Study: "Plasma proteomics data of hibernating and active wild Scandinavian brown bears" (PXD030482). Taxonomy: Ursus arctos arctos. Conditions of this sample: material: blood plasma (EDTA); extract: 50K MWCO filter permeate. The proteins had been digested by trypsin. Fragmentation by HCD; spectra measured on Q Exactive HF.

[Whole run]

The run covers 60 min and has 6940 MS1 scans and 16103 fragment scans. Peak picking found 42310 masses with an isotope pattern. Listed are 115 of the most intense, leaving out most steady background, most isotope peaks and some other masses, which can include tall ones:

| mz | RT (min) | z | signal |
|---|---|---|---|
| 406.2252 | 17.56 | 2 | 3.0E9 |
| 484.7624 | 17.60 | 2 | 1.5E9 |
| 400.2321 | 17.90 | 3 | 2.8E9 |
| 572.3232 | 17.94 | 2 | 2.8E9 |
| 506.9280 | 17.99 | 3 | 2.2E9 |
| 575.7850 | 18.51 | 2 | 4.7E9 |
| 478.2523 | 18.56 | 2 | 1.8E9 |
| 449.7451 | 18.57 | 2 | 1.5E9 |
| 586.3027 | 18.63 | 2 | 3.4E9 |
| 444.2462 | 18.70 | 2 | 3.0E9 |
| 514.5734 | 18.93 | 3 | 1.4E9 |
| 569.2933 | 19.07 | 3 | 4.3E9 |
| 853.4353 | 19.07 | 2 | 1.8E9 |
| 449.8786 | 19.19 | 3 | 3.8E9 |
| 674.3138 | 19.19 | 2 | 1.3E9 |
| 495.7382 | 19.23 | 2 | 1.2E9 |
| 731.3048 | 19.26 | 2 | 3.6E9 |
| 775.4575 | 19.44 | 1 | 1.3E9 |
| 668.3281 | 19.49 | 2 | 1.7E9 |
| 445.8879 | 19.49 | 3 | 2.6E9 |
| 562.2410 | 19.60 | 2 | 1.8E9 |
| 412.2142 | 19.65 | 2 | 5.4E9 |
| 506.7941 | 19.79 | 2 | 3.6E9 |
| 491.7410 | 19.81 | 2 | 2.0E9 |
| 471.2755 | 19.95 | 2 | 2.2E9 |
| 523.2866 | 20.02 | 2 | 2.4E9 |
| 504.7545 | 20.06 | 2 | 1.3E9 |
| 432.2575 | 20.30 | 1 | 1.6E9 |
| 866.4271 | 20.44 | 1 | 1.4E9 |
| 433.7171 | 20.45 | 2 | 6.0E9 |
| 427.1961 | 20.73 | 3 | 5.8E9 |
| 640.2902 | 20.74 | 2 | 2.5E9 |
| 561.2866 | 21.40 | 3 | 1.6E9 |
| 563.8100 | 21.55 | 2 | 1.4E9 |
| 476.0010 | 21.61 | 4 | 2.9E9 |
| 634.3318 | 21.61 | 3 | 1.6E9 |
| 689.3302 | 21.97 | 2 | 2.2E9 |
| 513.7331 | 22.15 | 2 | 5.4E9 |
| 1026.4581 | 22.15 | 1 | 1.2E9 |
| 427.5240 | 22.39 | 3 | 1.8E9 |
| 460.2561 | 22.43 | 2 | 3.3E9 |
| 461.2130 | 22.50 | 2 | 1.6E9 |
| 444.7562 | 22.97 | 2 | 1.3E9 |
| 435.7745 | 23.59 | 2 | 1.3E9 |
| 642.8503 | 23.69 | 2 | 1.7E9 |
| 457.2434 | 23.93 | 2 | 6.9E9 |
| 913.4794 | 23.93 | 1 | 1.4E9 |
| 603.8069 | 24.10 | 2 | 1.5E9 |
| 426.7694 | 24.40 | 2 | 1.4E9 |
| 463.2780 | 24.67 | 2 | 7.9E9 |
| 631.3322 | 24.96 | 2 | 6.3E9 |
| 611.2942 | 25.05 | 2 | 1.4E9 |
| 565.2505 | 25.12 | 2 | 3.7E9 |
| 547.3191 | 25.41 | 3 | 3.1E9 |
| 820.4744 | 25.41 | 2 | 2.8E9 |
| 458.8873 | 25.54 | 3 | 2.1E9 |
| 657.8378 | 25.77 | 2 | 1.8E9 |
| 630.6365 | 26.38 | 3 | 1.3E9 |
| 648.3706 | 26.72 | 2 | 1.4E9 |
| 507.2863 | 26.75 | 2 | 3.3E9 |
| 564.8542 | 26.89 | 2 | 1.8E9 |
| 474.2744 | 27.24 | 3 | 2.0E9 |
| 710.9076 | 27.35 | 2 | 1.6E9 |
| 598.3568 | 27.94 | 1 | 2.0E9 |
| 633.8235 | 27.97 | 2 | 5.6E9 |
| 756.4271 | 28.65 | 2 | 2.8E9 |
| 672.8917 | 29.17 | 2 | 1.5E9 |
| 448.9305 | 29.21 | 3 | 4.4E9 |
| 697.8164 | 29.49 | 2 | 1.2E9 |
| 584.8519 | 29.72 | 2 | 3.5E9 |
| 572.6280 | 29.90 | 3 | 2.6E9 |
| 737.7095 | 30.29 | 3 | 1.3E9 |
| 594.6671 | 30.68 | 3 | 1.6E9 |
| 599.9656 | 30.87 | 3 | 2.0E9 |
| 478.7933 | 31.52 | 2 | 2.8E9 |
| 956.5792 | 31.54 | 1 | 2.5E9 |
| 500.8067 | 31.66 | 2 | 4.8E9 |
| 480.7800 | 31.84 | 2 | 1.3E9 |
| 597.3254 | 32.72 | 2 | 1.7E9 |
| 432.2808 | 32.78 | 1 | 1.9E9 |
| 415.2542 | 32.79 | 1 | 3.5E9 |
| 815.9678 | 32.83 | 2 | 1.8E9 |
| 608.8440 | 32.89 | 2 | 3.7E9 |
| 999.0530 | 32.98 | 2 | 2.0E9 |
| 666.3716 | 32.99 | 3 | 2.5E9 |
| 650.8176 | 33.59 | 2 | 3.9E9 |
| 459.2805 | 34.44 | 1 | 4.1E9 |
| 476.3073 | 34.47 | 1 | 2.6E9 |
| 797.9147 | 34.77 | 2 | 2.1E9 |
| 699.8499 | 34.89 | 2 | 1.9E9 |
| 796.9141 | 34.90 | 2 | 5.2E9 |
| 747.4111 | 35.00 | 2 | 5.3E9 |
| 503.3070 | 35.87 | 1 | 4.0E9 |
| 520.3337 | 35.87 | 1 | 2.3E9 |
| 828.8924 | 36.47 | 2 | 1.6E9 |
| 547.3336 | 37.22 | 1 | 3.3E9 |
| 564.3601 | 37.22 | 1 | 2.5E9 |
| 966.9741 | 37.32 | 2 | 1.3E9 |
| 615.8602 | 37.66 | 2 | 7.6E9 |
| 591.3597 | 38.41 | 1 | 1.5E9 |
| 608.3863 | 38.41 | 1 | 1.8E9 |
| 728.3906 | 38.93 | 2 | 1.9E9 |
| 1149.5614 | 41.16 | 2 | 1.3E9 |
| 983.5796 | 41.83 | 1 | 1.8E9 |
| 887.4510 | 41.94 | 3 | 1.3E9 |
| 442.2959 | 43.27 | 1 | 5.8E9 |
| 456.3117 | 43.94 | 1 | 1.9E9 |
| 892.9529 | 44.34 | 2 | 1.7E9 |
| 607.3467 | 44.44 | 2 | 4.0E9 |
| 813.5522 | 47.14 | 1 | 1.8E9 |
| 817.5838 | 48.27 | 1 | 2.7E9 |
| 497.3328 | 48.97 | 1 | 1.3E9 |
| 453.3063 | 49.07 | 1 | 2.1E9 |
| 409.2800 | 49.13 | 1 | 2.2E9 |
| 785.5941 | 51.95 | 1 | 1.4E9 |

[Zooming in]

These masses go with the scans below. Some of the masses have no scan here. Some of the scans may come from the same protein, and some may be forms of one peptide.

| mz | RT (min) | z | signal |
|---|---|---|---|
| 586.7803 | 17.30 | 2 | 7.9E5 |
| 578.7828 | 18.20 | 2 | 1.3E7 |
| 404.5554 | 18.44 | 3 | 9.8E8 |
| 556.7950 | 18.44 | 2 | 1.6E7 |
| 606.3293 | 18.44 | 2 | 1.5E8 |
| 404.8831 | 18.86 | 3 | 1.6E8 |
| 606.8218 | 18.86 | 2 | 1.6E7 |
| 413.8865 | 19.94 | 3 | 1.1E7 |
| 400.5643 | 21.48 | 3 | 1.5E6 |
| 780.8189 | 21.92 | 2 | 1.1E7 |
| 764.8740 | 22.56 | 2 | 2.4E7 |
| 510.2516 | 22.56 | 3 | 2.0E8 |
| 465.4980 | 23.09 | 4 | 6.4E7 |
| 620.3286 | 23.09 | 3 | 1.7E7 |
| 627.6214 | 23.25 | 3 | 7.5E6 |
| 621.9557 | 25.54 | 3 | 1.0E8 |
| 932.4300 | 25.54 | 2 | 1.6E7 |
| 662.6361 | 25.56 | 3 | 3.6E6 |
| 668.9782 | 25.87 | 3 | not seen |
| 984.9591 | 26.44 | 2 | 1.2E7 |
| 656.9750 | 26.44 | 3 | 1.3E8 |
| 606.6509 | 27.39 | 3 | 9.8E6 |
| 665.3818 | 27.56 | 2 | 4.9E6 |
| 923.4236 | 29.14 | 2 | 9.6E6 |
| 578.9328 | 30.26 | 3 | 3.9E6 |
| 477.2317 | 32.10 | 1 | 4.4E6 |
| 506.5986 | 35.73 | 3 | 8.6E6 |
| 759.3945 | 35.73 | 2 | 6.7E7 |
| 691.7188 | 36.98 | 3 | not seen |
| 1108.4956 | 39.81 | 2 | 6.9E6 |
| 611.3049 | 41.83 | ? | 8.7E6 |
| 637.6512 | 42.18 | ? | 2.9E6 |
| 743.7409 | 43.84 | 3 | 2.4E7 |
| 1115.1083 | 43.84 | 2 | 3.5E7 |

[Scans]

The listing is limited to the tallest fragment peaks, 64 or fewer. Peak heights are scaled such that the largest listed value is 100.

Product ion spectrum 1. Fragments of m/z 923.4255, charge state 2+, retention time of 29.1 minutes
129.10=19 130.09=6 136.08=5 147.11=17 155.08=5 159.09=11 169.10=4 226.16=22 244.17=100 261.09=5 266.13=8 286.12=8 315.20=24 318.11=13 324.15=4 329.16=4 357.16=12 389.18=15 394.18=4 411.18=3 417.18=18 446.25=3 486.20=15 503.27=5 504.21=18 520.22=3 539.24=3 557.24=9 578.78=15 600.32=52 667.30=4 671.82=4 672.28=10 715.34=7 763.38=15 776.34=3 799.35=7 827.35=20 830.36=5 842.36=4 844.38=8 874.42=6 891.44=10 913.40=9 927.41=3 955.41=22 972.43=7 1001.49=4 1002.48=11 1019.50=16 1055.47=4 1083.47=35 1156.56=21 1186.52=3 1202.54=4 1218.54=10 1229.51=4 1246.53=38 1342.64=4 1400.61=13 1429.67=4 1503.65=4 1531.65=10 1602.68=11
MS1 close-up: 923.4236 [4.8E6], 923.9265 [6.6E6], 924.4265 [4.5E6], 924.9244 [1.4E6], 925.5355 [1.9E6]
Peptide candidates:
- YN[Ammonia-loss]GVSWHQQYPGMAPK, 70%
Protein: a variant or close relative of Ig-like domain-containing protein (A0A452U3X5, Ursus maritimus), if the peptide is right
Assignments:
129.10 → y1-H2O+
130.09 → y1-NH3+
136.08 → Y immonium
147.11 → y1+
155.08 → internal PG
159.09 → W immonium
169.10 → internal AP
226.16 → y2-H2O+
244.17 → y2+
261.09 → b2+
266.13 → internal HQ
286.12 → internal PGM
315.20 → y3+
318.11 → b3+
324.15 → internal WH
357.16 → internal PGMA
389.18 → a4+
394.18 → internal HQQ
411.18 → internal SWH
417.18 → b4+
446.25 → y4+
486.20 → b5-H2O+
503.27 → y5+
504.21 → b5+
539.24 → internal SWHQ
557.24 → internal HQQY
578.78 → y10++
600.32 → y6+
671.82 → y11++
672.28 → b6-H2O+
715.34 → y12++
763.38 → y7+
799.35 → a7+
827.35 → b7+
874.42 → y8-NH3+
891.44 → y8+
927.41 → a8+
955.41 → b8+
1002.48 → y9-NH3+
1019.50 → y9+
1055.47 → a9+
1083.47 → b9+
1156.56 → y10+
1218.54 → a10+
1229.51 → b10-NH3+
1246.53 → b10+
1342.64 → y11+
1400.61 → b12+
1429.67 → y12+
1503.65 → a13+
1531.65 → b13+
1602.68 → b14+

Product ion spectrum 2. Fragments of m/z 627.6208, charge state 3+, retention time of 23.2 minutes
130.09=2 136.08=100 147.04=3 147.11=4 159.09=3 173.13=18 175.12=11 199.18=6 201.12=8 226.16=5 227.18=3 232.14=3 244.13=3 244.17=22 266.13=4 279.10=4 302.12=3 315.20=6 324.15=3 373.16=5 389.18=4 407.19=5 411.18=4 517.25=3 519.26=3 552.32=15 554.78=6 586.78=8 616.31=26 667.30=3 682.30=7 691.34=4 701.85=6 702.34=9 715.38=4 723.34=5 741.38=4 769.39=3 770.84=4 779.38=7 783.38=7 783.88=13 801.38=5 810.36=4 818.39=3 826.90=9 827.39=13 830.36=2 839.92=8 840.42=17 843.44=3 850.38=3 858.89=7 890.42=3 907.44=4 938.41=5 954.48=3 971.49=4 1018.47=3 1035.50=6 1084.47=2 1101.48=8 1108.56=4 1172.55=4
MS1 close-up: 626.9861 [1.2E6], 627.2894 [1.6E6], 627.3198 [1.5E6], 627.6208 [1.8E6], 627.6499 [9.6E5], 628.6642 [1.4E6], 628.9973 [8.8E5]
Peptide candidates:
- YN[Deamidated]GVSWHQQYPGM[Oxidation]APK via the M+1 peak, 90%
Protein: a variant or close relative of Ig-like domain-containing protein (A0A452U3X5, Ursus maritimus)
Assignments:
130.09 → y1-NH3+
136.08 → Y immonium
147.11 → y1+
159.09 → W immonium
226.16 → y2-H2O+
244.13 → internal GVS
244.17 → y2+
266.13 → internal HQ
279.10 → b2+
302.12 → internal PGM[Oxidation]
315.20 → y3+
324.15 → internal WH
373.16 → internal PGM[Oxidation]A
389.18 → internal QYP
411.18 → internal SWH
519.26 → y5+
552.32 → y6-CH4SO+
554.78 → y10-CH4SO++
586.78 → y10++
616.31 → y6+
691.34 → y12-CH4SO++
715.38 → y7-CH4SO+
723.34 → y12++
769.39 → y14-CH4SO++
779.38 → y7+
801.38 → y14++
826.90 → y15-CH4SO++
843.44 → y8-CH4SO+
850.38 → y15-NH3++
858.89 → y15++
890.42 → y8-NH3+
907.44 → y8+
971.49 → y9-CH4SO+
1018.47 → y9-NH3+
1035.50 → y9+
1101.48 → b9+
1108.56 → y10-CH4SO+
1172.55 → y10+

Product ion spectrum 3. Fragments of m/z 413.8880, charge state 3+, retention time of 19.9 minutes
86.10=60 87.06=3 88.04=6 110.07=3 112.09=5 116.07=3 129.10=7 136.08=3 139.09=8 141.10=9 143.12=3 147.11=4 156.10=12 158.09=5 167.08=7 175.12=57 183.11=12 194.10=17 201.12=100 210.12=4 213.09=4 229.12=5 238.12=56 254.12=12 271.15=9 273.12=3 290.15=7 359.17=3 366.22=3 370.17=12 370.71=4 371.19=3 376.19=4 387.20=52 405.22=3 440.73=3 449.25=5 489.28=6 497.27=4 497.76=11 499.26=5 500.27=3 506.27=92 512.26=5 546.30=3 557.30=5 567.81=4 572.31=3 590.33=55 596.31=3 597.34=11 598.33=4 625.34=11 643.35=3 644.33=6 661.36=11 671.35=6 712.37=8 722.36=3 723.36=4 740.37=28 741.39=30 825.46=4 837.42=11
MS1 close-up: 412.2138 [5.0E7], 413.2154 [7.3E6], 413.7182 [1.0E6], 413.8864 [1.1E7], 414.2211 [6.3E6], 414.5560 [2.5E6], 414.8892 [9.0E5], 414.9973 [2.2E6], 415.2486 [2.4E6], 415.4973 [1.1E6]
Peptide candidates:
- [Formyl]-VNTRPSGIPDR, 80%
- VNT[Formyl]RPSGIPDR, 5%
Same sequence; the site is what is uncertain.
Protein: Ig-like domain-containing protein (A0A452U3X5, Ursus maritimus)
Assignments for the leading candidate:
86.10 → L/I immonium
87.06 → N immonium
88.04 → D immonium
112.09 → R-NH3 immonium
158.09 → y1-NH3+
175.12 → y1+
194.10 → y3++
273.12 → y2-NH3+
290.15 → y2+
370.17 → y3-NH3+
371.19 → y7++
387.20 → y3+
440.73 → y8-NH3++
449.25 → y8++
499.26 → b4+
500.27 → y4+
557.30 → y5+
596.31 → b5+
644.33 → y6+
712.37 → a7+
722.36 → b7-H2O+
740.37 → b7+
741.39 → y7+

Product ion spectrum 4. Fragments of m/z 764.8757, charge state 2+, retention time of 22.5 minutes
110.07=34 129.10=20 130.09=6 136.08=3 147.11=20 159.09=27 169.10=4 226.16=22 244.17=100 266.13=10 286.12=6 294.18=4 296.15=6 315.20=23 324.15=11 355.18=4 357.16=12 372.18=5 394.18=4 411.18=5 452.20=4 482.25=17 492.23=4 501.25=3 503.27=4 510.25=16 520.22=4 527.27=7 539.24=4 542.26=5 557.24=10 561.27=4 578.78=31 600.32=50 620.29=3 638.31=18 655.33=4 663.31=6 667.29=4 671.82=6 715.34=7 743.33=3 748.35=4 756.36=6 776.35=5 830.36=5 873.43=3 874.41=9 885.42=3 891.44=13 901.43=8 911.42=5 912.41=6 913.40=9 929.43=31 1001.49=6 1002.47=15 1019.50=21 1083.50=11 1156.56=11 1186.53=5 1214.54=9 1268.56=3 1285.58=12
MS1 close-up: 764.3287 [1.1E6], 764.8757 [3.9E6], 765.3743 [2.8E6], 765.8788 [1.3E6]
Peptide candidates:
- VSWHQQYPGMAPK, 99%
Protein: Ig-like domain-containing protein (A0A452U3X5, Ursus maritimus)
Assignments:
110.07 → H immonium
129.10 → y1-H2O+
130.09 → y1-NH3+
136.08 → Y immonium
147.11 → y1+
159.09 → W immonium
169.10 → b2-H2O+
226.16 → y2-H2O+
244.17 → y2+
266.13 → internal HQ
286.12 → internal PGM
296.15 → internal WH-CO
315.20 → y3+
324.15 → internal WH
355.18 → b3-H2O+
357.16 → internal PGMA
394.18 → internal HQQ
411.18 → internal SWH
452.20 → internal WHQ
482.25 → a4+
492.23 → b4-H2O+
503.27 → y5+
510.25 → b4+
539.24 → internal SWHQ
542.26 → b9++
557.24 → internal HQQY
578.78 → y10++
600.32 → y6+
620.29 → b5-H2O+
638.31 → b5+
663.31 → y11-NH3++
671.82 → y11++
715.34 → y12++
748.35 → b6-H2O+
756.36 → precursor-NH3++
874.41 → y8-NH3+
891.44 → y8+
901.43 → a7+
911.42 → b7-H2O+
912.41 → b7-NH3+
929.43 → b7+
1002.47 → y9-NH3+
1019.50 → y9+
1083.50 → b9+
1156.56 → y10+
1214.54 → b10+
1268.56 → b11-NH3+
1285.58 → b11+

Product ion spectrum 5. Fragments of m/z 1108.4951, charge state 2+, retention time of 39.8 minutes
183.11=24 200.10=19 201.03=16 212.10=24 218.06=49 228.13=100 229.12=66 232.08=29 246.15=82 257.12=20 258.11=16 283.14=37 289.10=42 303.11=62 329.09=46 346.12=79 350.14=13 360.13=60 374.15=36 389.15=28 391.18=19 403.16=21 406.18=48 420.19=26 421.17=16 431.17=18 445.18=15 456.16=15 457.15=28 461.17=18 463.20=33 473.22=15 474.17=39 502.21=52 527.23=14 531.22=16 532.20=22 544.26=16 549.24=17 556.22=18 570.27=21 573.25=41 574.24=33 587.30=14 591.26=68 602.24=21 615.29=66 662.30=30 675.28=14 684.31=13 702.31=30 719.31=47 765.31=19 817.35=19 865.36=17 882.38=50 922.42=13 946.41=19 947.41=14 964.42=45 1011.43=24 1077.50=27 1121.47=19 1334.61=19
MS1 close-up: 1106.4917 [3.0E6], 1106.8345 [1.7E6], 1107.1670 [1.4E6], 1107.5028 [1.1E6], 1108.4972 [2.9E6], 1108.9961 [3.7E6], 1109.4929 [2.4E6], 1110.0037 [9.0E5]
Peptide candidates:
- AAC[Carbamidomethyl]AQLSDFLQEYGAQGC[Carbamidomethyl]QV, 99%
Protein: Complement C4-A isoform X1 (C4A, A0A8M1H0V4, Ursus maritimus)
Assignments:
200.10 → internal AQ
218.06 → internal GC[Carbamidomethyl]
228.13 → y2-H2O+
229.12 → y2-NH3+
232.08 → internal AC[Carbamidomethyl]
246.15 → y2+
257.12 → internal GAQ
258.11 → internal QE
289.10 → internal C[Carbamidomethyl]Q
303.11 → b3+
346.12 → internal QGC[Carbamidomethyl]
350.14 → internal SDF
360.13 → internal C[Carbamidomethyl]AQ
374.15 → b4+
389.15 → y3-NH3+
403.16 → internal QEY-H2O
406.18 → y3+
420.19 → internal YGAQ
421.17 → internal QEY
431.17 → internal AC[Carbamidomethyl]AQ
463.20 → y4+
473.22 → internal C[Carbamidomethyl]AQL
502.21 → b5+
587.30 → a6+
591.26 → y5+
615.29 → b6+
662.30 → y6+
684.31 → b7-H2O+
719.31 → y7+
817.35 → b8+
865.36 → y8-NH3+
882.38 → y8+
946.41 → b9-H2O+
947.41 → b9-NH3+
964.42 → b9+
1011.43 → y9+
1077.50 → b10+
1121.47 → y10-H2O+
1334.61 → b12+

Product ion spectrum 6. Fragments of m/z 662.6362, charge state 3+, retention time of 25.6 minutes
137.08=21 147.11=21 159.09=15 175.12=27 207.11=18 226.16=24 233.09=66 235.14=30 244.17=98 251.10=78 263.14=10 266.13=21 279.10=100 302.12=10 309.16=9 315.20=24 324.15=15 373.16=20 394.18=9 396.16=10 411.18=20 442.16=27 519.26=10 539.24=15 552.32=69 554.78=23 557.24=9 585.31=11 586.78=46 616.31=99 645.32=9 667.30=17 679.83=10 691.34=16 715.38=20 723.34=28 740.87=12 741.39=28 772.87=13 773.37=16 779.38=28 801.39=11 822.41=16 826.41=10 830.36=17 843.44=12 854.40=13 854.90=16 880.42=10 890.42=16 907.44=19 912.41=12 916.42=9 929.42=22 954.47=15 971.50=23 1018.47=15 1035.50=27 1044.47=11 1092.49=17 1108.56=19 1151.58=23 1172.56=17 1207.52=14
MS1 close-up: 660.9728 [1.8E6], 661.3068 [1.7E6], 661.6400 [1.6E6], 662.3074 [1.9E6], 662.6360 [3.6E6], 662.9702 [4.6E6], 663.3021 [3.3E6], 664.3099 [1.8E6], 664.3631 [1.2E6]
Compared with scan 4, this peptide measures about 457.15 Da heavier. Shared peaks include that scan's y1+, y2+ and y3+.
Peptide candidates:
- YN[Deamidated]YVSWHQQYPGM[Oxidation]APK, 75%
- YN[Deamidated]YVSWHQQYP[Oxidation]GMAPK, 20%
Same sequence; the site is what is uncertain.
Protein: Ig-like domain-containing protein (A0A452U3X5, Ursus maritimus)
Assignments for the leading candidate:
147.11 → y1+
159.09 → W immonium
226.16 → y2-H2O+
235.14 → internal YV-CO
244.17 → y2+
251.10 → a2+
263.14 → internal YV
266.13 → internal HQ
279.10 → b2+
302.12 → internal PGM[Oxidation]
315.20 → y3+
324.15 → internal WH
373.16 → internal PGM[Oxidation]A
394.18 → internal HQQ
411.18 → internal SWH
442.16 → b3+
519.26 → y5+
539.24 → internal SWHQ
552.32 → y6-CH4SO+
554.78 → y10-CH4SO++
586.78 → y10++
616.31 → y6+
679.83 → y11++
691.34 → y12-CH4SO++
715.38 → y7-CH4SO+
723.34 → y12++
740.87 → y13-CH4SO++
772.87 → y13++
779.38 → y7+
822.41 → y14-CH4SO++
843.44 → y8-CH4SO+
854.40 → y14++
854.90 → y14++ M+1
890.42 → y8-NH3+
907.44 → y8+
971.50 → y9-CH4SO+
1018.47 → y9-NH3+
1035.50 → y9+
1108.56 → y10-CH4SO+
1172.56 → y10+
1207.52 → b9+

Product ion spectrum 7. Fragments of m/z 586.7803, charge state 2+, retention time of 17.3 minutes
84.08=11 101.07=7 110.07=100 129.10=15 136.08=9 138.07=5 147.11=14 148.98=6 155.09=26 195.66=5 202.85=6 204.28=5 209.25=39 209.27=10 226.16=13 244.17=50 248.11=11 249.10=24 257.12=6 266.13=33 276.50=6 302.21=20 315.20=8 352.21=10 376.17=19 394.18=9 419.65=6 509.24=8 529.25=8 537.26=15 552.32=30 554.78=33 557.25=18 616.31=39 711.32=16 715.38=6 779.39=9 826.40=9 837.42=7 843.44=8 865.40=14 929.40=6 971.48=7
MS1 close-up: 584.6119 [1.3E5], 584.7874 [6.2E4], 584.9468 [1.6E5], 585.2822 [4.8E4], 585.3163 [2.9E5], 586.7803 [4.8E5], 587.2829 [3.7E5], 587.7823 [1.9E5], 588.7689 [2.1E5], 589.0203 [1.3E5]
Against scan 4, the neutral mass is about 356.19 Da lighter. The peaks in common include scan 4's y1+, y2+ and y3+. Shifted by that mass: that scan's b11+ to 929.40 (b8+ here).
Peptide candidates:
- HQQYP[Oxidation]GMAPK, 60%
- HQQYPGM[Oxidation]APK, 40%
Same sequence; the site is what is uncertain.
Protein: Ig-like domain-containing protein (A0A452U3X5, Ursus maritimus)
Assignments for the leading candidate:
84.08 → K-NH3 immonium
101.07 → Q immonium
110.07 → H immonium
129.10 → y1-H2O+
136.08 → Y immonium
147.11 → y1+
226.16 → y2-H2O+
244.17 → y2+
248.11 → b2-H2O+
249.10 → b2-NH3+
257.12 → internal QQ
266.13 → b2+
315.20 → y3+
376.17 → b3-H2O+
394.18 → b3+
557.25 → b4+
616.31 → y6+
779.39 → y7+
929.40 → b8+

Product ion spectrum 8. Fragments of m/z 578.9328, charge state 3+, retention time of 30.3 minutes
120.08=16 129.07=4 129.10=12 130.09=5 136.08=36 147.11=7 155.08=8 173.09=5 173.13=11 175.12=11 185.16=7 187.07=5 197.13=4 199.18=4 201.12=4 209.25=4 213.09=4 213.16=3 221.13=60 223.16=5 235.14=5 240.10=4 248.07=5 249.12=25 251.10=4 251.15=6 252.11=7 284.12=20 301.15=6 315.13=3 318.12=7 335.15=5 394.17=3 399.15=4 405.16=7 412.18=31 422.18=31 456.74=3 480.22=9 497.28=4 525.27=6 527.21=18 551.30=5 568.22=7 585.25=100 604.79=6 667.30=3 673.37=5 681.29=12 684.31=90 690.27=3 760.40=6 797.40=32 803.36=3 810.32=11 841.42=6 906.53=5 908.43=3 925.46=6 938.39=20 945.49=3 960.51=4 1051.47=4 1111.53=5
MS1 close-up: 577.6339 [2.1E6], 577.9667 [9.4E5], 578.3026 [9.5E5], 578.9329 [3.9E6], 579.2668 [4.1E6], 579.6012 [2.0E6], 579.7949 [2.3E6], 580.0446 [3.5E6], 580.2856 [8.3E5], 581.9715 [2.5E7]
Peptide candidates:
- TFYDPGEQIVYSC[Carbamidomethyl]R, 99%
Protein: Beta-2-glycoprotein 1 (APOH, A0A452RRK4, Ursus americanus)
Assignments:
120.08 → F immonium
136.08 → Y immonium
155.08 → internal PG
175.12 → y1+
185.16 → internal IV-CO
187.07 → internal GE
213.09 → internal DP
213.16 → internal IV
221.13 → a2+
248.07 → internal SC[Carbamidomethyl]
249.12 → b2+
251.10 → internal YS
284.12 → y4-H2O++
315.13 → internal GEQ
318.12 → y2-NH3+
335.15 → y2+
394.17 → b3-H2O+
399.15 → internal DPGE
405.16 → y3-NH3+
412.18 → b3+
422.18 → y3+
525.27 → internal PGEQI
527.21 → b4+
568.22 → y4-NH3+
585.25 → y4+
604.79 → y10++
667.30 → y5-NH3+
681.29 → b6+
684.31 → y5+
797.40 → y6+
810.32 → b7+
908.43 → y7-NH3+
925.46 → y7+
938.39 → b8+
1051.47 → b9+
1111.53 → y9+

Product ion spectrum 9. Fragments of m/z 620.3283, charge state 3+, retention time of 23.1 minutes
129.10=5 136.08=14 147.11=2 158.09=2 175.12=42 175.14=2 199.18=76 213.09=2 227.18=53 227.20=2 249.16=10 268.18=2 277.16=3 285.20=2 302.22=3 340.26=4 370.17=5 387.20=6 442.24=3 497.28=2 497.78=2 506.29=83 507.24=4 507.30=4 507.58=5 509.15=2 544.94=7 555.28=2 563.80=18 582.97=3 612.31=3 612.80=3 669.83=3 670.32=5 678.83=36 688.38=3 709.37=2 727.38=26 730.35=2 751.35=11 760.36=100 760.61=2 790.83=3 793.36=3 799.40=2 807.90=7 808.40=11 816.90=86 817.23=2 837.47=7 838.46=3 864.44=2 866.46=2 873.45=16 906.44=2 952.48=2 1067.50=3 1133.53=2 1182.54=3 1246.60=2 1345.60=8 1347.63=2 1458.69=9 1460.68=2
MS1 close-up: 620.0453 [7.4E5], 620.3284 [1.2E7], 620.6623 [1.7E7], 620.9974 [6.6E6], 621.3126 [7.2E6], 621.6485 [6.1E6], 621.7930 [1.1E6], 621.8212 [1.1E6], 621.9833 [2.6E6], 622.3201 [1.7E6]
Peptide candidates:
- LLIYDN[Deamidated]DKRPSGVPDR, 98%
Protein: Ig-like domain-containing protein (A0A452QHI1, Ursus americanus)
Assignments:
136.08 → Y immonium
158.09 → y1-NH3+
175.12 → y1+
199.18 → a2+
213.09 → internal PD
227.18 → b2+
249.16 → internal IY-CO
277.16 → internal IY
285.20 → internal KR
340.26 → b3+
370.17 → y3-NH3+
387.20 → y3+
442.24 → y8++
497.28 → y9-H2O++
497.78 → y9-NH3++
506.29 → y9++
509.15 → internal YDN[Deamidated]D
544.94 → y14+++
563.80 → y10++
612.31 → y6-H2O+
612.80 → y11-NH3++
669.83 → y12-H2O++
670.32 → y12-NH3++
678.83 → y12++
727.38 → y7+
751.35 → y13-H2O++
760.36 → y13++
807.90 → y14-H2O++
808.40 → y14-NH3++
816.90 → y14++
864.44 → y15-H2O++
873.45 → y15++

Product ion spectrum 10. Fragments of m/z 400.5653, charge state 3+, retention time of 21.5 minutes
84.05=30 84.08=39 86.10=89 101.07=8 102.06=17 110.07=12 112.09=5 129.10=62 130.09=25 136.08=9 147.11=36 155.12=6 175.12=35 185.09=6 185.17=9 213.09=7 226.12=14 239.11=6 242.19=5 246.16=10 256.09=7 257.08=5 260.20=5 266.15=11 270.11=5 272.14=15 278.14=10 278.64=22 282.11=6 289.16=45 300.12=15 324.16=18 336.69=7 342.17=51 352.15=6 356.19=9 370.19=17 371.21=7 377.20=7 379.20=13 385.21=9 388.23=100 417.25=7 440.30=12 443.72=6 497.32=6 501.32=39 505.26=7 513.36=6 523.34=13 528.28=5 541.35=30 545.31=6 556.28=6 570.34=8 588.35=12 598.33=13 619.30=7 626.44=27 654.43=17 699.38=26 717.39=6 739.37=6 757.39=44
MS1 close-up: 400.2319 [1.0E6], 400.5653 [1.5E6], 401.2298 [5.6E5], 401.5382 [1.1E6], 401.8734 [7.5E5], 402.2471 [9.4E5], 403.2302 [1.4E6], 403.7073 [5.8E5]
Peptide candidates:
- KIPQLNQMAR via the M+1 peak, 85%
Protein: Transferrin receptor protein 1 (TFRC, A0A452SWY6, Ursus americanus)
Assignments:
84.05 → Q-NH3 immonium
84.08 → K-NH3 immonium
86.10 → L/I immonium
101.07 → Q immonium
112.09 → R-NH3 immonium
175.12 → y1+
242.19 → b2+
246.16 → y2+
377.20 → y3+
505.26 → y4+
619.30 → y5+

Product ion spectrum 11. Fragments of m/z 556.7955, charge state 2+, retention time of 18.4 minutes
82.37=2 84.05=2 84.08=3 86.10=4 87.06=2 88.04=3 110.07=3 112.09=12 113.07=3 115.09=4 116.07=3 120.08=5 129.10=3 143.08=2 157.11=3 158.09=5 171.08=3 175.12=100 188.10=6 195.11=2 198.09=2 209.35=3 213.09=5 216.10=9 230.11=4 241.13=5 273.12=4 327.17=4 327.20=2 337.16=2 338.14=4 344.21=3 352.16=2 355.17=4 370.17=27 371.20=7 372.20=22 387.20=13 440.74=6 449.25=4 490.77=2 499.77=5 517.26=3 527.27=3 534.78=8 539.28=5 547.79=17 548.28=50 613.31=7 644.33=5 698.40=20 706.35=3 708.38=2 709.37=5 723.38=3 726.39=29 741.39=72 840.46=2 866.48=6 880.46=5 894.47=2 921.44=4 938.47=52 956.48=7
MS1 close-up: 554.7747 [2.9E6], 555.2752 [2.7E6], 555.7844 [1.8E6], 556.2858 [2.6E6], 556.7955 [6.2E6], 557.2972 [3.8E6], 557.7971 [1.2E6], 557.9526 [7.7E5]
Peptide candidates:
- NTRPSGIPDR, 99%
Protein: Ig-like domain-containing protein (A0A452U3X5, Ursus maritimus)
Assignments:
86.10 → L/I immonium
87.06 → a1+
88.04 → D immonium
112.09 → R-NH3 immonium
157.11 → y1-H2O+
158.09 → y1-NH3+
175.12 → y1+
188.10 → a2+
198.09 → b2-H2O+
213.09 → internal PD
216.10 → b2+
273.12 → y2-NH3+
344.21 → a3+
355.17 → b3-NH3+
370.17 → y3-NH3+
371.20 → y7++
372.20 → b3+
387.20 → y3+
440.74 → y8-NH3++
449.25 → y8++
490.77 → y9-H2O++
499.77 → y9++
547.79 → precursor-H2O++
548.28 → precursor-NH3++
613.31 → b6+
644.33 → y6+
698.40 → a7+
708.38 → b7-H2O+
709.37 → b7-NH3+
723.38 → y7-H2O+
726.39 → b7+
741.39 → y7+
880.46 → y8-NH3+
921.44 → b9-NH3+
938.47 → b9+

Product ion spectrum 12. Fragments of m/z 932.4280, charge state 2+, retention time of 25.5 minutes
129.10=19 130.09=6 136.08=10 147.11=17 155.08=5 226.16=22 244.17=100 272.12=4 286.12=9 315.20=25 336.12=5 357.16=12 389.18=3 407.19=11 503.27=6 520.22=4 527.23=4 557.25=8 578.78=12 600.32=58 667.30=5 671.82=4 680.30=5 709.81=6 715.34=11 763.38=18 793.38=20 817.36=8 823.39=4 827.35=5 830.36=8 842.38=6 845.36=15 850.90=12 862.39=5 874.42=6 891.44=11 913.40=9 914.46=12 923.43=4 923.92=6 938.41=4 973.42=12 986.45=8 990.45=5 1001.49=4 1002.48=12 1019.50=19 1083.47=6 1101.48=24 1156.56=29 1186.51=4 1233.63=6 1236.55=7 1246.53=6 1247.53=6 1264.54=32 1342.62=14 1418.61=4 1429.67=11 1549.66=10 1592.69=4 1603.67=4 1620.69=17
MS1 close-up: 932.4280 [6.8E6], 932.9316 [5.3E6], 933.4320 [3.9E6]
Against scan 4, this peptide measures about 335.10 Da heavier. Shared peaks include that scan's y5+, y6+, y8+, y9+, y10+, y10++, y11++ and y12++. Shifted by that mass, divided by the ion's charge: that scan's b4+ to 845.36 (b7+ here), b5+ to 973.42 (b8+ here), b7+ to 1264.54 (b10+ here), b9+ to 1418.61 (b12+ here), b9++ to 709.81 (b12++ here).
Peptide candidates:
- YN[Deamidated]GVSWHQQYPGMAPK, 99%
Protein: a variant or close relative of Ig-like domain-containing protein (A0A452U3X5, Ursus maritimus)
Assignments:
129.10 → y1-H2O+
130.09 → y1-NH3+
136.08 → Y immonium
147.11 → y1+
155.08 → internal PG
226.16 → y2-H2O+
244.17 → y2+
272.12 → internal N[Deamidated]GV
286.12 → internal PGM
315.20 → y3+
336.12 → b3+
357.16 → internal PGMA
389.18 → internal QYP
503.27 → y5+
557.25 → internal HQQY
578.78 → y10++
600.32 → y6+
671.82 → y11++
709.81 → b12++
715.34 → y12++
763.38 → y7+
793.38 → y14++
817.36 → a7+
827.35 → b7-H2O+
845.36 → b7+
850.90 → y15++
874.42 → y8-NH3+
891.44 → y8+
923.43 → precursor-H2O++
923.92 → precursor-NH3++
973.42 → b8+
1002.48 → y9-NH3+
1019.50 → y9+
1083.47 → b9-H2O+
1101.48 → b9+
1156.56 → y10+
1236.55 → a10+
1246.53 → b10-H2O+
1247.53 → b10-H2O+ M+1
1264.54 → b10+
1418.61 → b12+
1429.67 → y12+
1549.66 → b13+
1592.69 → a14+
1603.67 → b14-NH3+
1620.69 → b14+

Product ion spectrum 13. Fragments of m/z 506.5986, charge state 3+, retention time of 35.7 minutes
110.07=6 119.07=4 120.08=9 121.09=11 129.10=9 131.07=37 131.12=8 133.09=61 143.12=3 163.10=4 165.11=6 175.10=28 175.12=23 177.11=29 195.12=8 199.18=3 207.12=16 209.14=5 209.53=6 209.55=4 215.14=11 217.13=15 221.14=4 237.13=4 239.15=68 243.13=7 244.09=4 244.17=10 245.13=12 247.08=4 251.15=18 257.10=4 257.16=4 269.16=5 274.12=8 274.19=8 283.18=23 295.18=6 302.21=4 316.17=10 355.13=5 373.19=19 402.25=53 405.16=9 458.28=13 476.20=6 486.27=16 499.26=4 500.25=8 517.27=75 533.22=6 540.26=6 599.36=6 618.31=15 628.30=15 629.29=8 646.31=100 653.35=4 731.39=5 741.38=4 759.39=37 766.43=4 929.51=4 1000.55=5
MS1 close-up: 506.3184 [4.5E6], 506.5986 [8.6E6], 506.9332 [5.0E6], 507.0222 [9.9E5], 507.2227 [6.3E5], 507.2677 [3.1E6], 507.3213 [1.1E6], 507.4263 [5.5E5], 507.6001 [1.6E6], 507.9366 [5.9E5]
Peptide candidates:
- IC[Carbamidomethyl]PFAGILEN[Deamidated]GAVR, 99%
Protein: Beta-2-glycoprotein 1 (APOH, A0A452RRK4, Ursus americanus)
Assignments:
120.08 → F immonium
175.12 → y1+
244.09 → internal N[Deamidated]GA
257.16 → y2-NH3+
274.12 → b2+
274.19 → y2+
316.17 → internal PFA
373.19 → internal PFAG
402.25 → y4+
405.16 → internal C[Carbamidomethyl]PF
476.20 → internal C[Carbamidomethyl]PFA
486.27 → internal PFAGI
500.25 → y5-NH3+
517.27 → y5+
628.30 → y6-H2O+
629.29 → y6-NH3+
731.39 → a7+
741.38 → b7-H2O+
759.39 → b7+
929.51 → y9+
1000.55 → y10+

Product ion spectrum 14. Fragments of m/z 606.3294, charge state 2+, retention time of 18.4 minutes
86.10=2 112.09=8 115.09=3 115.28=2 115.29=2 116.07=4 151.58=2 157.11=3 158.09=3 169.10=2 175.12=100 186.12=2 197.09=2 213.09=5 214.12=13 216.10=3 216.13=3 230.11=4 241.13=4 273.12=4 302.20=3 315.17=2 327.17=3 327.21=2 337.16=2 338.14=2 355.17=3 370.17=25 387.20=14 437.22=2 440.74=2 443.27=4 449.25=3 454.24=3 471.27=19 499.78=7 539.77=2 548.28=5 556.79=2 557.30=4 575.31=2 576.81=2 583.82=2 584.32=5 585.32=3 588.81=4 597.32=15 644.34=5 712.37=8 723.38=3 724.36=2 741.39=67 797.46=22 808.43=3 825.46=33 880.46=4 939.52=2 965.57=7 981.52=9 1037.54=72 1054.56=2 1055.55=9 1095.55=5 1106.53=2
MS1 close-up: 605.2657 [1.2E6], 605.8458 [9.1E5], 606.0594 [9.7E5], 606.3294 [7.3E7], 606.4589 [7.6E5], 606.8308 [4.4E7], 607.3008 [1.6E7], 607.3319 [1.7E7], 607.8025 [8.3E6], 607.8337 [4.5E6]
Compared with scan 11, the neutral mass is about 99.07 Da heavier. The two peak together, so the shorter may have broken off the longer in the ion source. The peaks in common include that scan's y1+, y3+, y6+, y7+, y8++ and y9++. Shifted by that mass: that scan's b2+ to 315.17 (b3+ here), b3+ to 471.27 (b4+ here), b6+ to 712.37 (b7+ here), b7+ to 825.46 (b8+ here), b9+ to 1037.54 (b10+ here).
Peptide candidates:
- VNTRPSGIPDR, 99%
Protein: Ig-like domain-containing protein (A0A452U3X5, Ursus maritimus)
Assignments:
86.10 → L/I immonium
112.09 → R-NH3 immonium
157.11 → y1-H2O+
158.09 → y1-NH3+
175.12 → y1+
186.12 → a2+
197.09 → b2-NH3+
213.09 → internal PD
214.12 → b2+
216.10 → internal NT
273.12 → y2-NH3+
315.17 → b3+
370.17 → y3-NH3+
387.20 → y3+
440.74 → y8-NH3++
443.27 → a4+
449.25 → y8++
454.24 → b4-NH3+
471.27 → b4+
499.78 → y9++
548.28 → y10-NH3++
556.79 → y10++
557.30 → y5+
597.32 → precursor-H2O++
644.34 → y6+
712.37 → b7+
723.38 → y7-H2O+
724.36 → y7-NH3+
741.39 → y7+
797.46 → a8+
808.43 → b8-NH3+
825.46 → b8+
880.46 → y8-NH3+
981.52 → y9-NH3+
1037.54 → b10+
1095.55 → y10-NH3+

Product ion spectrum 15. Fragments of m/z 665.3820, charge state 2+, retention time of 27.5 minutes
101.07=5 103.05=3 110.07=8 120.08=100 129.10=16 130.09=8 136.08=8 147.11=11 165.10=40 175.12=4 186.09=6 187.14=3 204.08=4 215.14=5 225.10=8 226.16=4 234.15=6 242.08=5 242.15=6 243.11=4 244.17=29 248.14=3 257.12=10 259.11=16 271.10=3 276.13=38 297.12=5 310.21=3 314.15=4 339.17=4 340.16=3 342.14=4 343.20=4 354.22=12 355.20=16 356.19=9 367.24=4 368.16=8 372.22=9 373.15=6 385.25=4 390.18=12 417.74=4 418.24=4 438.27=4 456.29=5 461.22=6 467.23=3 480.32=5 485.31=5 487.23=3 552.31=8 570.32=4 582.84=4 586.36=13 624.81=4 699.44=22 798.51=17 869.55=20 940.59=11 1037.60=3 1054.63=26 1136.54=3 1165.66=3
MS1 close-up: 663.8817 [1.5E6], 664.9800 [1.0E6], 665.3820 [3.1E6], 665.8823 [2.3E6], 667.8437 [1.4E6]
Peptide candidates:
- FQNAAVLTIQPK, 99%
Protein: Complement C5 (C5, A0A452QL31, Ursus americanus)
Assignments:
101.07 → Q immonium
120.08 → F immonium
129.10 → y1-H2O+
130.09 → y1-NH3+
147.11 → y1+
186.09 → internal NA
187.14 → internal LT-CO
215.14 → internal LT
226.16 → y2-H2O+
242.15 → internal IQ
243.11 → internal QN
244.17 → y2+
248.14 → a2+
257.12 → internal NAA
259.11 → b2-NH3+
276.13 → b2+
314.15 → internal QNA
343.20 → internal TIQ
354.22 → y3-H2O+
355.20 → y3-NH3+
356.19 → internal NAAV
372.22 → y3+
373.15 → b3-NH3+
385.25 → internal AVLT
390.18 → b3+
456.29 → internal LTIQ
461.22 → b4+
485.31 → y4+
582.84 → y11-H2O++
586.36 → y5+
699.44 → y6+
798.51 → y7+
869.55 → y8+
940.59 → y9+
1037.60 → y10-NH3+
1054.63 → y10+
1165.66 → y11-NH3+

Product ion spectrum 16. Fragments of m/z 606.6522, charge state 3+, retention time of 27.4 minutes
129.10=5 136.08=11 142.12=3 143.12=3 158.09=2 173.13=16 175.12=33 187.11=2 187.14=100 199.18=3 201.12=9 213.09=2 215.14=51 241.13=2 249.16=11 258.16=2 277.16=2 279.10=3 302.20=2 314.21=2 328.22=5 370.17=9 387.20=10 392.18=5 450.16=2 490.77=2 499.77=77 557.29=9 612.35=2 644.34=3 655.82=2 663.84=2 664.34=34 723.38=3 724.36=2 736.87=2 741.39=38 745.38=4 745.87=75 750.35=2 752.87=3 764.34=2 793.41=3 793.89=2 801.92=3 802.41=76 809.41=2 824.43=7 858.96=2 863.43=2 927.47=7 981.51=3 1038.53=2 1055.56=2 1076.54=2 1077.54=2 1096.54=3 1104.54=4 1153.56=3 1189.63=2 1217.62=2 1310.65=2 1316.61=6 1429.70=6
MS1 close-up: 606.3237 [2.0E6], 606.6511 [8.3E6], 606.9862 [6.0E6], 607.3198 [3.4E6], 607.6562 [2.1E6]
Relative to scan 14, the neutral mass is about 606.29 Da heavier. The peaks in common include that scan's y1+, y3+, y6+, y7+ and y9++.
Peptide candidates:
- TLIYDVN[Deamidated]TRPSGIPDR, 99%
Protein: Ig-like domain-containing protein (A0A452U3X5, Ursus maritimus)
Assignments:
136.08 → Y immonium
158.09 → y1-NH3+
175.12 → y1+
187.14 → a2+
213.09 → internal PD
215.14 → b2+
249.16 → internal IY-CO
258.16 → internal TR
277.16 → internal IY
279.10 → internal YD
328.22 → b3+
370.17 → y3-NH3+
387.20 → y3+
392.18 → internal IYD
490.77 → y9-H2O++
499.77 → y9++
644.34 → y6+
655.82 → y12-NH3++
664.34 → y12++
723.38 → y7-H2O+
724.36 → y7-NH3+
736.87 → y13-H2O++
741.39 → y7+
745.87 → y13++
793.41 → y14-H2O++
793.89 → y14-NH3++
802.41 → y14++
858.96 → y15++
981.51 → y9-NH3+
1096.54 → y10-NH3+

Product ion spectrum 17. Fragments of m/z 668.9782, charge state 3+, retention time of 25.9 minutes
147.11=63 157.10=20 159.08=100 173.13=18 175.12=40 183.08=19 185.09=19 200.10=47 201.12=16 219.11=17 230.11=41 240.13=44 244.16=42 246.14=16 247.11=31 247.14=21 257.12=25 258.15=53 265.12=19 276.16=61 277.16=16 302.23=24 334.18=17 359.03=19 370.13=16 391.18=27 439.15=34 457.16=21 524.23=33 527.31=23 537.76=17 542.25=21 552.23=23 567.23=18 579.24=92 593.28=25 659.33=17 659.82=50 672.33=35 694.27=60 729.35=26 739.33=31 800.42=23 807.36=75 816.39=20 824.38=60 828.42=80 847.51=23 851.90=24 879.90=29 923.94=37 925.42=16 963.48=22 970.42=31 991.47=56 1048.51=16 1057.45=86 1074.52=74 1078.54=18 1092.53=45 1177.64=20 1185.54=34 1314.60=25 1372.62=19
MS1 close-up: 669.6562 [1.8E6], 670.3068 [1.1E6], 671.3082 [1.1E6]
Peptide candidates:
- SAAQGLYEKSYLN[Deamidated]GMDEK, 99%
Protein: Apolipoprotein C-II (APOC2, A0A452QJS6, Ursus americanus)
Assignments:
147.11 → y1+
159.08 → b2+
200.10 → internal AQ
230.11 → b3+
257.12 → internal AQG
258.15 → y2-H2O+
276.16 → y2+
277.16 → internal LY
334.18 → internal GLY
391.18 → y3+
579.24 → y5+
593.28 → y10++
694.27 → y6+
739.33 → y12++
807.36 → y7+
824.38 → y14++
879.90 → y15-NH3++
923.94 → y16++
970.42 → y8+
1057.45 → y9+
1185.54 → y10+
1314.60 → y11+

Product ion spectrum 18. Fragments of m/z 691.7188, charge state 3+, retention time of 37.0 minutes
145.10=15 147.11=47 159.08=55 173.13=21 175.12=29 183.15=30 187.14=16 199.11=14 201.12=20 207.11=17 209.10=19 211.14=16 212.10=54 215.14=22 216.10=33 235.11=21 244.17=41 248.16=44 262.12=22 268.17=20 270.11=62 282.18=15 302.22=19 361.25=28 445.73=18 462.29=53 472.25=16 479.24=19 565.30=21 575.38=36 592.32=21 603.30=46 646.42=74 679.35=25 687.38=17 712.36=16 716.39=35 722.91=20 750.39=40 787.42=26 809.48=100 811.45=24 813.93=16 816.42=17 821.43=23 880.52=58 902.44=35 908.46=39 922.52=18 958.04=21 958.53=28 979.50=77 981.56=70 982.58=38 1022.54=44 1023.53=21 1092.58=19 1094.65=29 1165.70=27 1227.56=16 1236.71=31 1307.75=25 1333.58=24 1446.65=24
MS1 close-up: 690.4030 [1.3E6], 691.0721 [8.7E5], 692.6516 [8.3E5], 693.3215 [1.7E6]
Peptide candidates:
- ASAGTLGAHAAAITAYALTLTK, 99%
Protein: Complement C4-A isoform X1 (C4A, A0A8M1H0V4, Ursus maritimus)
Assignments:
147.11 → y1+
159.08 → b2+
187.14 → internal TL-CO
207.11 → internal AY-CO
209.10 → internal AH
212.10 → b3-H2O+
215.14 → internal TL
216.10 → internal SAG
235.11 → internal AY
248.16 → y2+
361.25 → y3+
445.73 → b11-H2O++
462.29 → y4+
575.38 → y5+
646.42 → y6+
722.91 → y14++
809.48 → y7+
880.52 → y8+
908.46 → b11+
922.52 → y19++
958.04 → y20++
979.50 → b12+
981.56 → y9+
1092.58 → b13+
1094.65 → y10+
1165.70 → y11+
1236.71 → y12+
1307.75 → y13+

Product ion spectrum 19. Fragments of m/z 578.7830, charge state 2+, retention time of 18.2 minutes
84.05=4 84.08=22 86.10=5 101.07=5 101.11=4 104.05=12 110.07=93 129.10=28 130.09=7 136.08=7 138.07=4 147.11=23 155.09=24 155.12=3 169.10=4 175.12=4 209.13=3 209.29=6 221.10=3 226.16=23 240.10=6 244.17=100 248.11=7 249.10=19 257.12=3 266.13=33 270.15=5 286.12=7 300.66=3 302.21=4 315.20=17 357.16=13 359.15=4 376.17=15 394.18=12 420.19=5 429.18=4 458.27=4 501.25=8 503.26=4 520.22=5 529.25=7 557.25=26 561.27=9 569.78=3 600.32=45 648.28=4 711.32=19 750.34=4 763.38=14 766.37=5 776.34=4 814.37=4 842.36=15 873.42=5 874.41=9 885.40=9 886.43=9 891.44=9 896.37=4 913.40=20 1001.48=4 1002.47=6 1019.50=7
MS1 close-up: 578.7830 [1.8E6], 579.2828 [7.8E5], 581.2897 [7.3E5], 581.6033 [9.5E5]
Compared with scan 4, this peptide measures about 372.19 Da lighter. Recurring here: scan 4's y1+, y2+, y3+, y5+, y6+, y8+ and y9+. Moved by the same mass: scan 4's b5+ to 266.13 (b2+ here), b7+ to 557.25 (b4+ here), b9+ to 711.32 (b6+ here), b10+ to 842.36 (b7+ here), b11+ to 913.40 (b8+ here).
Peptide candidates:
- HQQYPGMAPK, 99%
Protein: Ig-like domain-containing protein (A0A452U3X5, Ursus maritimus)
Assignments:
84.05 → Q-NH3 immonium
84.08 → K-NH3 immonium
101.07 → Q immonium
101.11 → K immonium
104.05 → M immonium
110.07 → H immonium
129.10 → y1-H2O+
130.09 → y1-NH3+
136.08 → Y immonium
147.11 → y1+
169.10 → internal AP
226.16 → y2-H2O+
244.17 → y2+
248.11 → b2-H2O+
249.10 → b2-NH3+
257.12 → internal QQ
266.13 → b2+
286.12 → internal PGM
300.66 → y6++
315.20 → y3+
357.16 → internal PGMA
376.17 → b3-H2O+
394.18 → b3+
420.19 → internal QQY
503.26 → y5+
529.25 → a4+
557.25 → b4+
569.78 → precursor-H2O++
600.32 → y6+
711.32 → b6+
763.38 → y7+
814.37 → a7+
842.36 → b7+
874.41 → y8-NH3+
885.40 → a8+
891.44 → y8+
896.37 → b8-NH3+
913.40 → b8+
1002.47 → y9-NH3+
1019.50 → y9+

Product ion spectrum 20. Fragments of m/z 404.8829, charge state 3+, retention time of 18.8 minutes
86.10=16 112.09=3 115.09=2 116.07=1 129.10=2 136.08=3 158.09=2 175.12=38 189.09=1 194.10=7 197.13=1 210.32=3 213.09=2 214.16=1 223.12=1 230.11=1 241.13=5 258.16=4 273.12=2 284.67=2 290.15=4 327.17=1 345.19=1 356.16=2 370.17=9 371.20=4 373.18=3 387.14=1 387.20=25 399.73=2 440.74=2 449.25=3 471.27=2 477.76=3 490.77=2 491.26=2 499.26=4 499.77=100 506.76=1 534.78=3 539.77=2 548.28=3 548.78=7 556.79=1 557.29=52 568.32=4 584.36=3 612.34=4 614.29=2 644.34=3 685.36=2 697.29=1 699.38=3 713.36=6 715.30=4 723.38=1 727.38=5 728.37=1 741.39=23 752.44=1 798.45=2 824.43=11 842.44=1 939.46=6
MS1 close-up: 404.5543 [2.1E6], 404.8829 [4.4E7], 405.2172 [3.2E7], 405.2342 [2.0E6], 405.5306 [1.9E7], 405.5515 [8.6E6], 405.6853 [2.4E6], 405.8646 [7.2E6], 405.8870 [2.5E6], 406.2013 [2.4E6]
Compared with scan 14, the neutral mass is about 0.98 Da heavier. The peaks in common include scan 14's y1+, y3+, y6+, y7+, y8++ and y9++. Shifted by that mass, divided by the ion's charge: scan 14's b7+ to 713.36, y10++ to 557.29.
Peptide candidates:
- VN[Deamidated]TRPSGIPDR, 99%
Protein: Ig-like domain-containing protein (A0A452U3X5, Ursus maritimus)
Assignments:
86.10 → L/I immonium
112.09 → R-NH3 immonium
158.09 → y1-NH3+
175.12 → y1+
194.10 → y3++
213.09 → internal PD
258.16 → internal TR
273.12 → y2-NH3+
290.15 → y2+
370.17 → y3-NH3+
371.20 → y7++
373.18 → internal N[Deamidated]TR
387.20 → y3+
440.74 → y8-NH3++
449.25 → y8++
490.77 → y9-H2O++
491.26 → y9-NH3++
499.77 → y9++
548.28 → y10-H2O++
548.78 → y10-NH3++
557.29 → y10++
644.34 → y6+
685.36 → a7+
713.36 → b7+
723.38 → y7-H2O+
741.39 → y7+

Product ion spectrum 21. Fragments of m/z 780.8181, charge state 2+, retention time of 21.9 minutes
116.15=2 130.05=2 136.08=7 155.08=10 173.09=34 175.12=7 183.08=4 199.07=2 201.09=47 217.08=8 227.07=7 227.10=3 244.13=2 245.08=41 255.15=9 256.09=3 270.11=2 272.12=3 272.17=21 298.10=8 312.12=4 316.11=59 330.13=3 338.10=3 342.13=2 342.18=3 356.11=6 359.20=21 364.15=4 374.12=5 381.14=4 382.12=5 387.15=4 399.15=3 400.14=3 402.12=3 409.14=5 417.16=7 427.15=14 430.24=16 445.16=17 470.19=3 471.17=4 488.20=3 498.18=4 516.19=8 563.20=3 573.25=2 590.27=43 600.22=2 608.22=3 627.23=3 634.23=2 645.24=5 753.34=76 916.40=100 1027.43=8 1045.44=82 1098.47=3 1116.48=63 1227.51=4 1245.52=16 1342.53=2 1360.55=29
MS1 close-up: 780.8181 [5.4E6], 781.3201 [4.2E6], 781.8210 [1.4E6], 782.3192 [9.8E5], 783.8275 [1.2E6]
Peptide candidates:
- AEDEAEYYC[Carbamidomethyl]ASPR, 99%
Protein: Ig-like domain-containing protein (A0A452U3X5, Ursus maritimus)
Assignments:
136.08 → Y immonium
173.09 → a2+
175.12 → y1+
183.08 → b2-H2O+
201.09 → b2+
217.08 → internal ED-CO
227.07 → internal ED-H2O
245.08 → internal ED
255.15 → y2-NH3+
272.17 → y2+
298.10 → b3-H2O+
312.12 → internal EAE-H2O
316.11 → b3+
330.13 → internal EAE
342.18 → y3-NH3+
356.11 → internal EDE-H2O
359.20 → y3+
364.15 → internal AEY
374.12 → internal EDE
417.16 → a4+
427.15 → b4-H2O+
430.24 → y4+
445.16 → b4+
488.20 → a5+
498.18 → b5-H2O+
516.19 → b5+
573.25 → y5-NH3+
590.27 → y5+
627.23 → b6-H2O+
645.24 → b6+
753.34 → y6+
916.40 → y7+
1027.43 → y8-H2O+
1045.44 → y8+
1098.47 → y9-H2O+
1116.48 → y9+
1227.51 → y10-H2O+
1245.52 → y10+
1342.53 → y11-H2O+
1360.55 → y11+

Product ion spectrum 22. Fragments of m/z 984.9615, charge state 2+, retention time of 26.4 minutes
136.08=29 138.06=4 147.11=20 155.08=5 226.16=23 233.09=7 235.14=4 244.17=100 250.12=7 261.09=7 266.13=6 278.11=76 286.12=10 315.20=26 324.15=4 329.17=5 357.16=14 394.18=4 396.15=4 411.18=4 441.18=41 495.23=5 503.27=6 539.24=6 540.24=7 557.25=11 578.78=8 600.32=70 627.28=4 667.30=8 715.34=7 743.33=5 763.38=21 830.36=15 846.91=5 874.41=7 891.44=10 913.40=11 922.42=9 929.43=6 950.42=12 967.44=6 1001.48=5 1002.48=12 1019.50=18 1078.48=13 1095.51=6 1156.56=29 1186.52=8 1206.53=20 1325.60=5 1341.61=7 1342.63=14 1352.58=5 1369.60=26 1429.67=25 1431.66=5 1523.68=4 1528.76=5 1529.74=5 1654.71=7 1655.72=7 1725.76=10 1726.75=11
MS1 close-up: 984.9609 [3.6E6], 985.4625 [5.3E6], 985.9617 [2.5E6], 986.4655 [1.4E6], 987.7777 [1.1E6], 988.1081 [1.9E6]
Against scan 4, the neutral mass is about 440.17 Da heavier. The peaks in common include scan 4's y3+, y5+, y6+, y8+, y9+, y10+, y10++ and y12++. Shifted by that mass: scan 4's b4+ to 950.42 (b7+ here), b5+ to 1078.48 (b8+ here), b7+ to 1369.60 (b10+ here), b9+ to 1523.68 (b12+ here), b10+ to 1654.71 (b13+ here).
Peptide candidates:
- YNYVSWHQQYPGMAPK, 99%
Protein: Ig-like domain-containing protein (A0A452U3X5, Ursus maritimus)
Assignments:
136.08 → Y immonium
147.11 → y1+
155.08 → internal PG
226.16 → y2-H2O+
244.17 → y2+
250.12 → a2+
261.09 → b2-NH3+
266.13 → internal HQ
278.11 → b2+
286.12 → internal PGM
315.20 → y3+
324.15 → internal WH
357.16 → internal PGMA
394.18 → internal HQQ
411.18 → internal SWH
441.18 → b3+
503.27 → y5+
539.24 → internal SWHQ
540.24 → b4+
557.25 → internal HQQY
578.78 → y10++
600.32 → y6+
627.28 → b5+
715.34 → y12++
763.38 → y7+
874.41 → y8-NH3+
891.44 → y8+
922.42 → a7+
950.42 → b7+
1002.48 → y9-NH3+
1019.50 → y9+
1078.48 → b8+
1156.56 → y10+
1206.53 → b9+
1325.60 → y11-NH3+
1341.61 → a10+
1342.63 → y11+
1352.58 → b10-NH3+
1369.60 → b10+
1429.67 → y12+
1523.68 → b12+
1654.71 → b13+
1655.72 → b13+ M+1
1725.76 → b14+
1726.75 → b14+ M+1

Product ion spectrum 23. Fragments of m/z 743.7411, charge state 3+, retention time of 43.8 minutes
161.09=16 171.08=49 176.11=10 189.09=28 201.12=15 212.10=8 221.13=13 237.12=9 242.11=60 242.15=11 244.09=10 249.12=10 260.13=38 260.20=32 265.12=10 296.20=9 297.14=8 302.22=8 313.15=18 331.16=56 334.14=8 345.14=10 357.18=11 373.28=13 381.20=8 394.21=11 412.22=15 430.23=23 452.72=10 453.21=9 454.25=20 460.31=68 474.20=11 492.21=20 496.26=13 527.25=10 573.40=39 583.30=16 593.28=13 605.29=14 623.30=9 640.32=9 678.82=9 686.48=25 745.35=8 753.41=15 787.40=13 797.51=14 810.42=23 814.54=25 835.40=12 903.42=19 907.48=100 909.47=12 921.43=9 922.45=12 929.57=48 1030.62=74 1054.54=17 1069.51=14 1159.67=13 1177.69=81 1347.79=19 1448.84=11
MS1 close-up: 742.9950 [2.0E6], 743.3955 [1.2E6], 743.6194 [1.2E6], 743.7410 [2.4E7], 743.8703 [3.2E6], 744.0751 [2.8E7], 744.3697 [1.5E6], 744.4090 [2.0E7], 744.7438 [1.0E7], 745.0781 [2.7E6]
Peptide candidates:
- STAAVSTYTGIFTDQLLSILK, 99%
Protein: Apolipoprotein C-II (APOC2, A0A452QJS6, Ursus americanus)
Assignments:
161.09 → a2+
171.08 → b2-H2O+
189.09 → b2+
201.12 → internal LS
221.13 → internal FT-CO
237.12 → internal TY-CO
242.11 → b3-H2O+
242.15 → internal QL
244.09 → internal DQ
249.12 → internal FT
260.13 → b3+
260.20 → y2+
265.12 → internal TY
313.15 → b4-H2O+
331.16 → b4+
345.14 → internal TDQ
357.18 → internal DQL
373.28 → y3+
412.22 → b5-H2O+
430.23 → b5+
460.31 → y4+
492.21 → internal FTDQ
573.40 → y5+
686.48 → y6+
797.51 → y7-NH3+
814.54 → y7+
921.43 → b10-H2O+
929.57 → y8+
1030.62 → y9+
1159.67 → y10-H2O+
1177.69 → y10+
1347.79 → y12+
1448.84 → y13+
Further peaks fit a co-eluting peptide: SRHPDLESFFGTASTGNIFPGGLSPSHR (4+), giving y4+ 496.26, y5+ 583.30, b5+ 593.28, y7+ 753.41, y8+ 810.42, b7+ 835.40, y9+ 907.48, b8+ 922.45, y10+ 1054.54, b9+ 1069.51

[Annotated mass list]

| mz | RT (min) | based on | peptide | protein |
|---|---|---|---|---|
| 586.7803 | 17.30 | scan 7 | HQQYP[Oxidation]GMAPK (site uncertain) | Ig-like domain-containing protein (A0A452U3X5) |
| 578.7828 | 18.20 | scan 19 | HQQYPGMAPK | Ig-like domain-containing protein (A0A452U3X5) |
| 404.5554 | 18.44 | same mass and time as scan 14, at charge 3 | VNTRPSGIPDR | Ig-like domain-containing protein (A0A452U3X5) |
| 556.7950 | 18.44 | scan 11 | NTRPSGIPDR | Ig-like domain-containing protein (A0A452U3X5) |
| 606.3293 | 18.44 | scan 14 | VNTRPSGIPDR | Ig-like domain-containing protein (A0A452U3X5) |
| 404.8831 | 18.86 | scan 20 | VN[Deamidated]TRPSGIPDR | Ig-like domain-containing protein (A0A452U3X5) |
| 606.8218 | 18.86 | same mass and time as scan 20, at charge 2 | VN[Deamidated]TRPSGIPDR | Ig-like domain-containing protein (A0A452U3X5) |
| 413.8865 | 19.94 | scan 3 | [Formyl]-VNTRPSGIPDR (site uncertain) | Ig-like domain-containing protein (A0A452U3X5) |
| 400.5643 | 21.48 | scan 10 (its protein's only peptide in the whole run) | KIPQLNQMAR via the M+1 peak | TFRC (rests on one peptide) |
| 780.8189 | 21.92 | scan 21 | AEDEAEYYC[Carbamidomethyl]ASPR | Ig-like domain-containing protein (A0A452U3X5) |
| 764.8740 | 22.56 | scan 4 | VSWHQQYPGMAPK | Ig-like domain-containing protein (A0A452U3X5) |
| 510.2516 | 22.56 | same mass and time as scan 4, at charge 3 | VSWHQQYPGMAPK | Ig-like domain-containing protein (A0A452U3X5) |
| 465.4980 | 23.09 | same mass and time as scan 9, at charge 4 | LLIYDN[Deamidated]DKRPSGVPDR | Ig-like domain-containing protein (A0A452QHI1) |
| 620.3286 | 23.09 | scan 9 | LLIYDN[Deamidated]DKRPSGVPDR | Ig-like domain-containing protein (A0A452QHI1) |
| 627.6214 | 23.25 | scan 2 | YN[Deamidated]GVSWHQQYPGM[Oxidation]APK via the M+1 peak | a variant or close relative of Ig-like domain-containing protein (A0A452U3X5) |
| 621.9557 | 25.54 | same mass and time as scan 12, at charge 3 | YN[Deamidated]GVSWHQQYPGMAPK | a variant or close relative of Ig-like domain-containing protein (A0A452U3X5) |
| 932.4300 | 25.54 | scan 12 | YN[Deamidated]GVSWHQQYPGMAPK | a variant or close relative of Ig-like domain-containing protein (A0A452U3X5) |
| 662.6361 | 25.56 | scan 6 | YN[Deamidated]YVSWHQQYPGM[Oxidation]APK (site uncertain) | Ig-like domain-containing protein (A0A452U3X5) |
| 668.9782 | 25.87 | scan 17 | SAAQGLYEKSYLN[Deamidated]GMDEK | APOC2 |
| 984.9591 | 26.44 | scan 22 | YNYVSWHQQYPGMAPK | Ig-like domain-containing protein (A0A452U3X5) |
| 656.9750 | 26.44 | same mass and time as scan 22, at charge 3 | YNYVSWHQQYPGMAPK | Ig-like domain-containing protein (A0A452U3X5) |
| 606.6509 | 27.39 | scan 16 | TLIYDVN[Deamidated]TRPSGIPDR | Ig-like domain-containing protein (A0A452U3X5) |
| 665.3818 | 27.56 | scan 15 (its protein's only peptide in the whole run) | FQNAAVLTIQPK | Complement C5 (A0A452QL31) (rests on one peptide) |
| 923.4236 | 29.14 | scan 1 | YN[Ammonia-loss]GVSWHQQYPGMAPK (uncertain) | a variant or close relative of Ig-like domain-containing protein (A0A452U3X5), if the peptide is right |
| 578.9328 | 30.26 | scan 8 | TFYDPGEQIVYSC[Carbamidomethyl]R | APOH |
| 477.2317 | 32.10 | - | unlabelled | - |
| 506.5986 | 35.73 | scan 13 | IC[Carbamidomethyl]PFAGILEN[Deamidated]GAVR | APOH |
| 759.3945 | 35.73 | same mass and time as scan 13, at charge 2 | IC[Carbamidomethyl]PFAGILEN[Deamidated]GAVR | APOH |
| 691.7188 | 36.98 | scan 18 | ASAGTLGAHAAAITAYALTLTK | C4A |
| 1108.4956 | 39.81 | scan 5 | AAC[Carbamidomethyl]AQLSDFLQEYGAQGC[Carbamidomethyl]QV | C4A |
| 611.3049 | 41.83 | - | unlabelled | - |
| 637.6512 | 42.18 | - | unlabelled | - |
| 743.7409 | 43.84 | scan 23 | STAAVSTYTGIFTDQLLSILK | APOC2 |
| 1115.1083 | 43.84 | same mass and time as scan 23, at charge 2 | STAAVSTYTGIFTDQLLSILK | APOC2 |

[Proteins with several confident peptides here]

- Scans 2, 3, 4, 6, 7, 11, 12, 14, 16, 19, 20, 21 and 22: 8 peptides of Ig-like domain-containing protein (A0A452U3X5, Ursus maritimus) or of its close relatives. Scan 1 may belong here too.
- Scans 5 and 18: 2 peptides of Complement C4-A isoform X1 (C4A, A0A8M1H0V4, Ursus maritimus). These scans cover residues 1181-1202 and 1723-1742 of its 1742 residues.
- Scans 8 and 13: 2 peptides of Beta-2-glycoprotein 1 (APOH, A0A452RRK4, Ursus americanus). These scans cover residues 39-52 and 83-96 of its 345 residues.
- Scans 17 and 23: 2 peptides of Apolipoprotein C-II (APOC2, A0A452QJS6, Ursus americanus). These scans cover residues 52-69 and 77-97 of its 100 residues.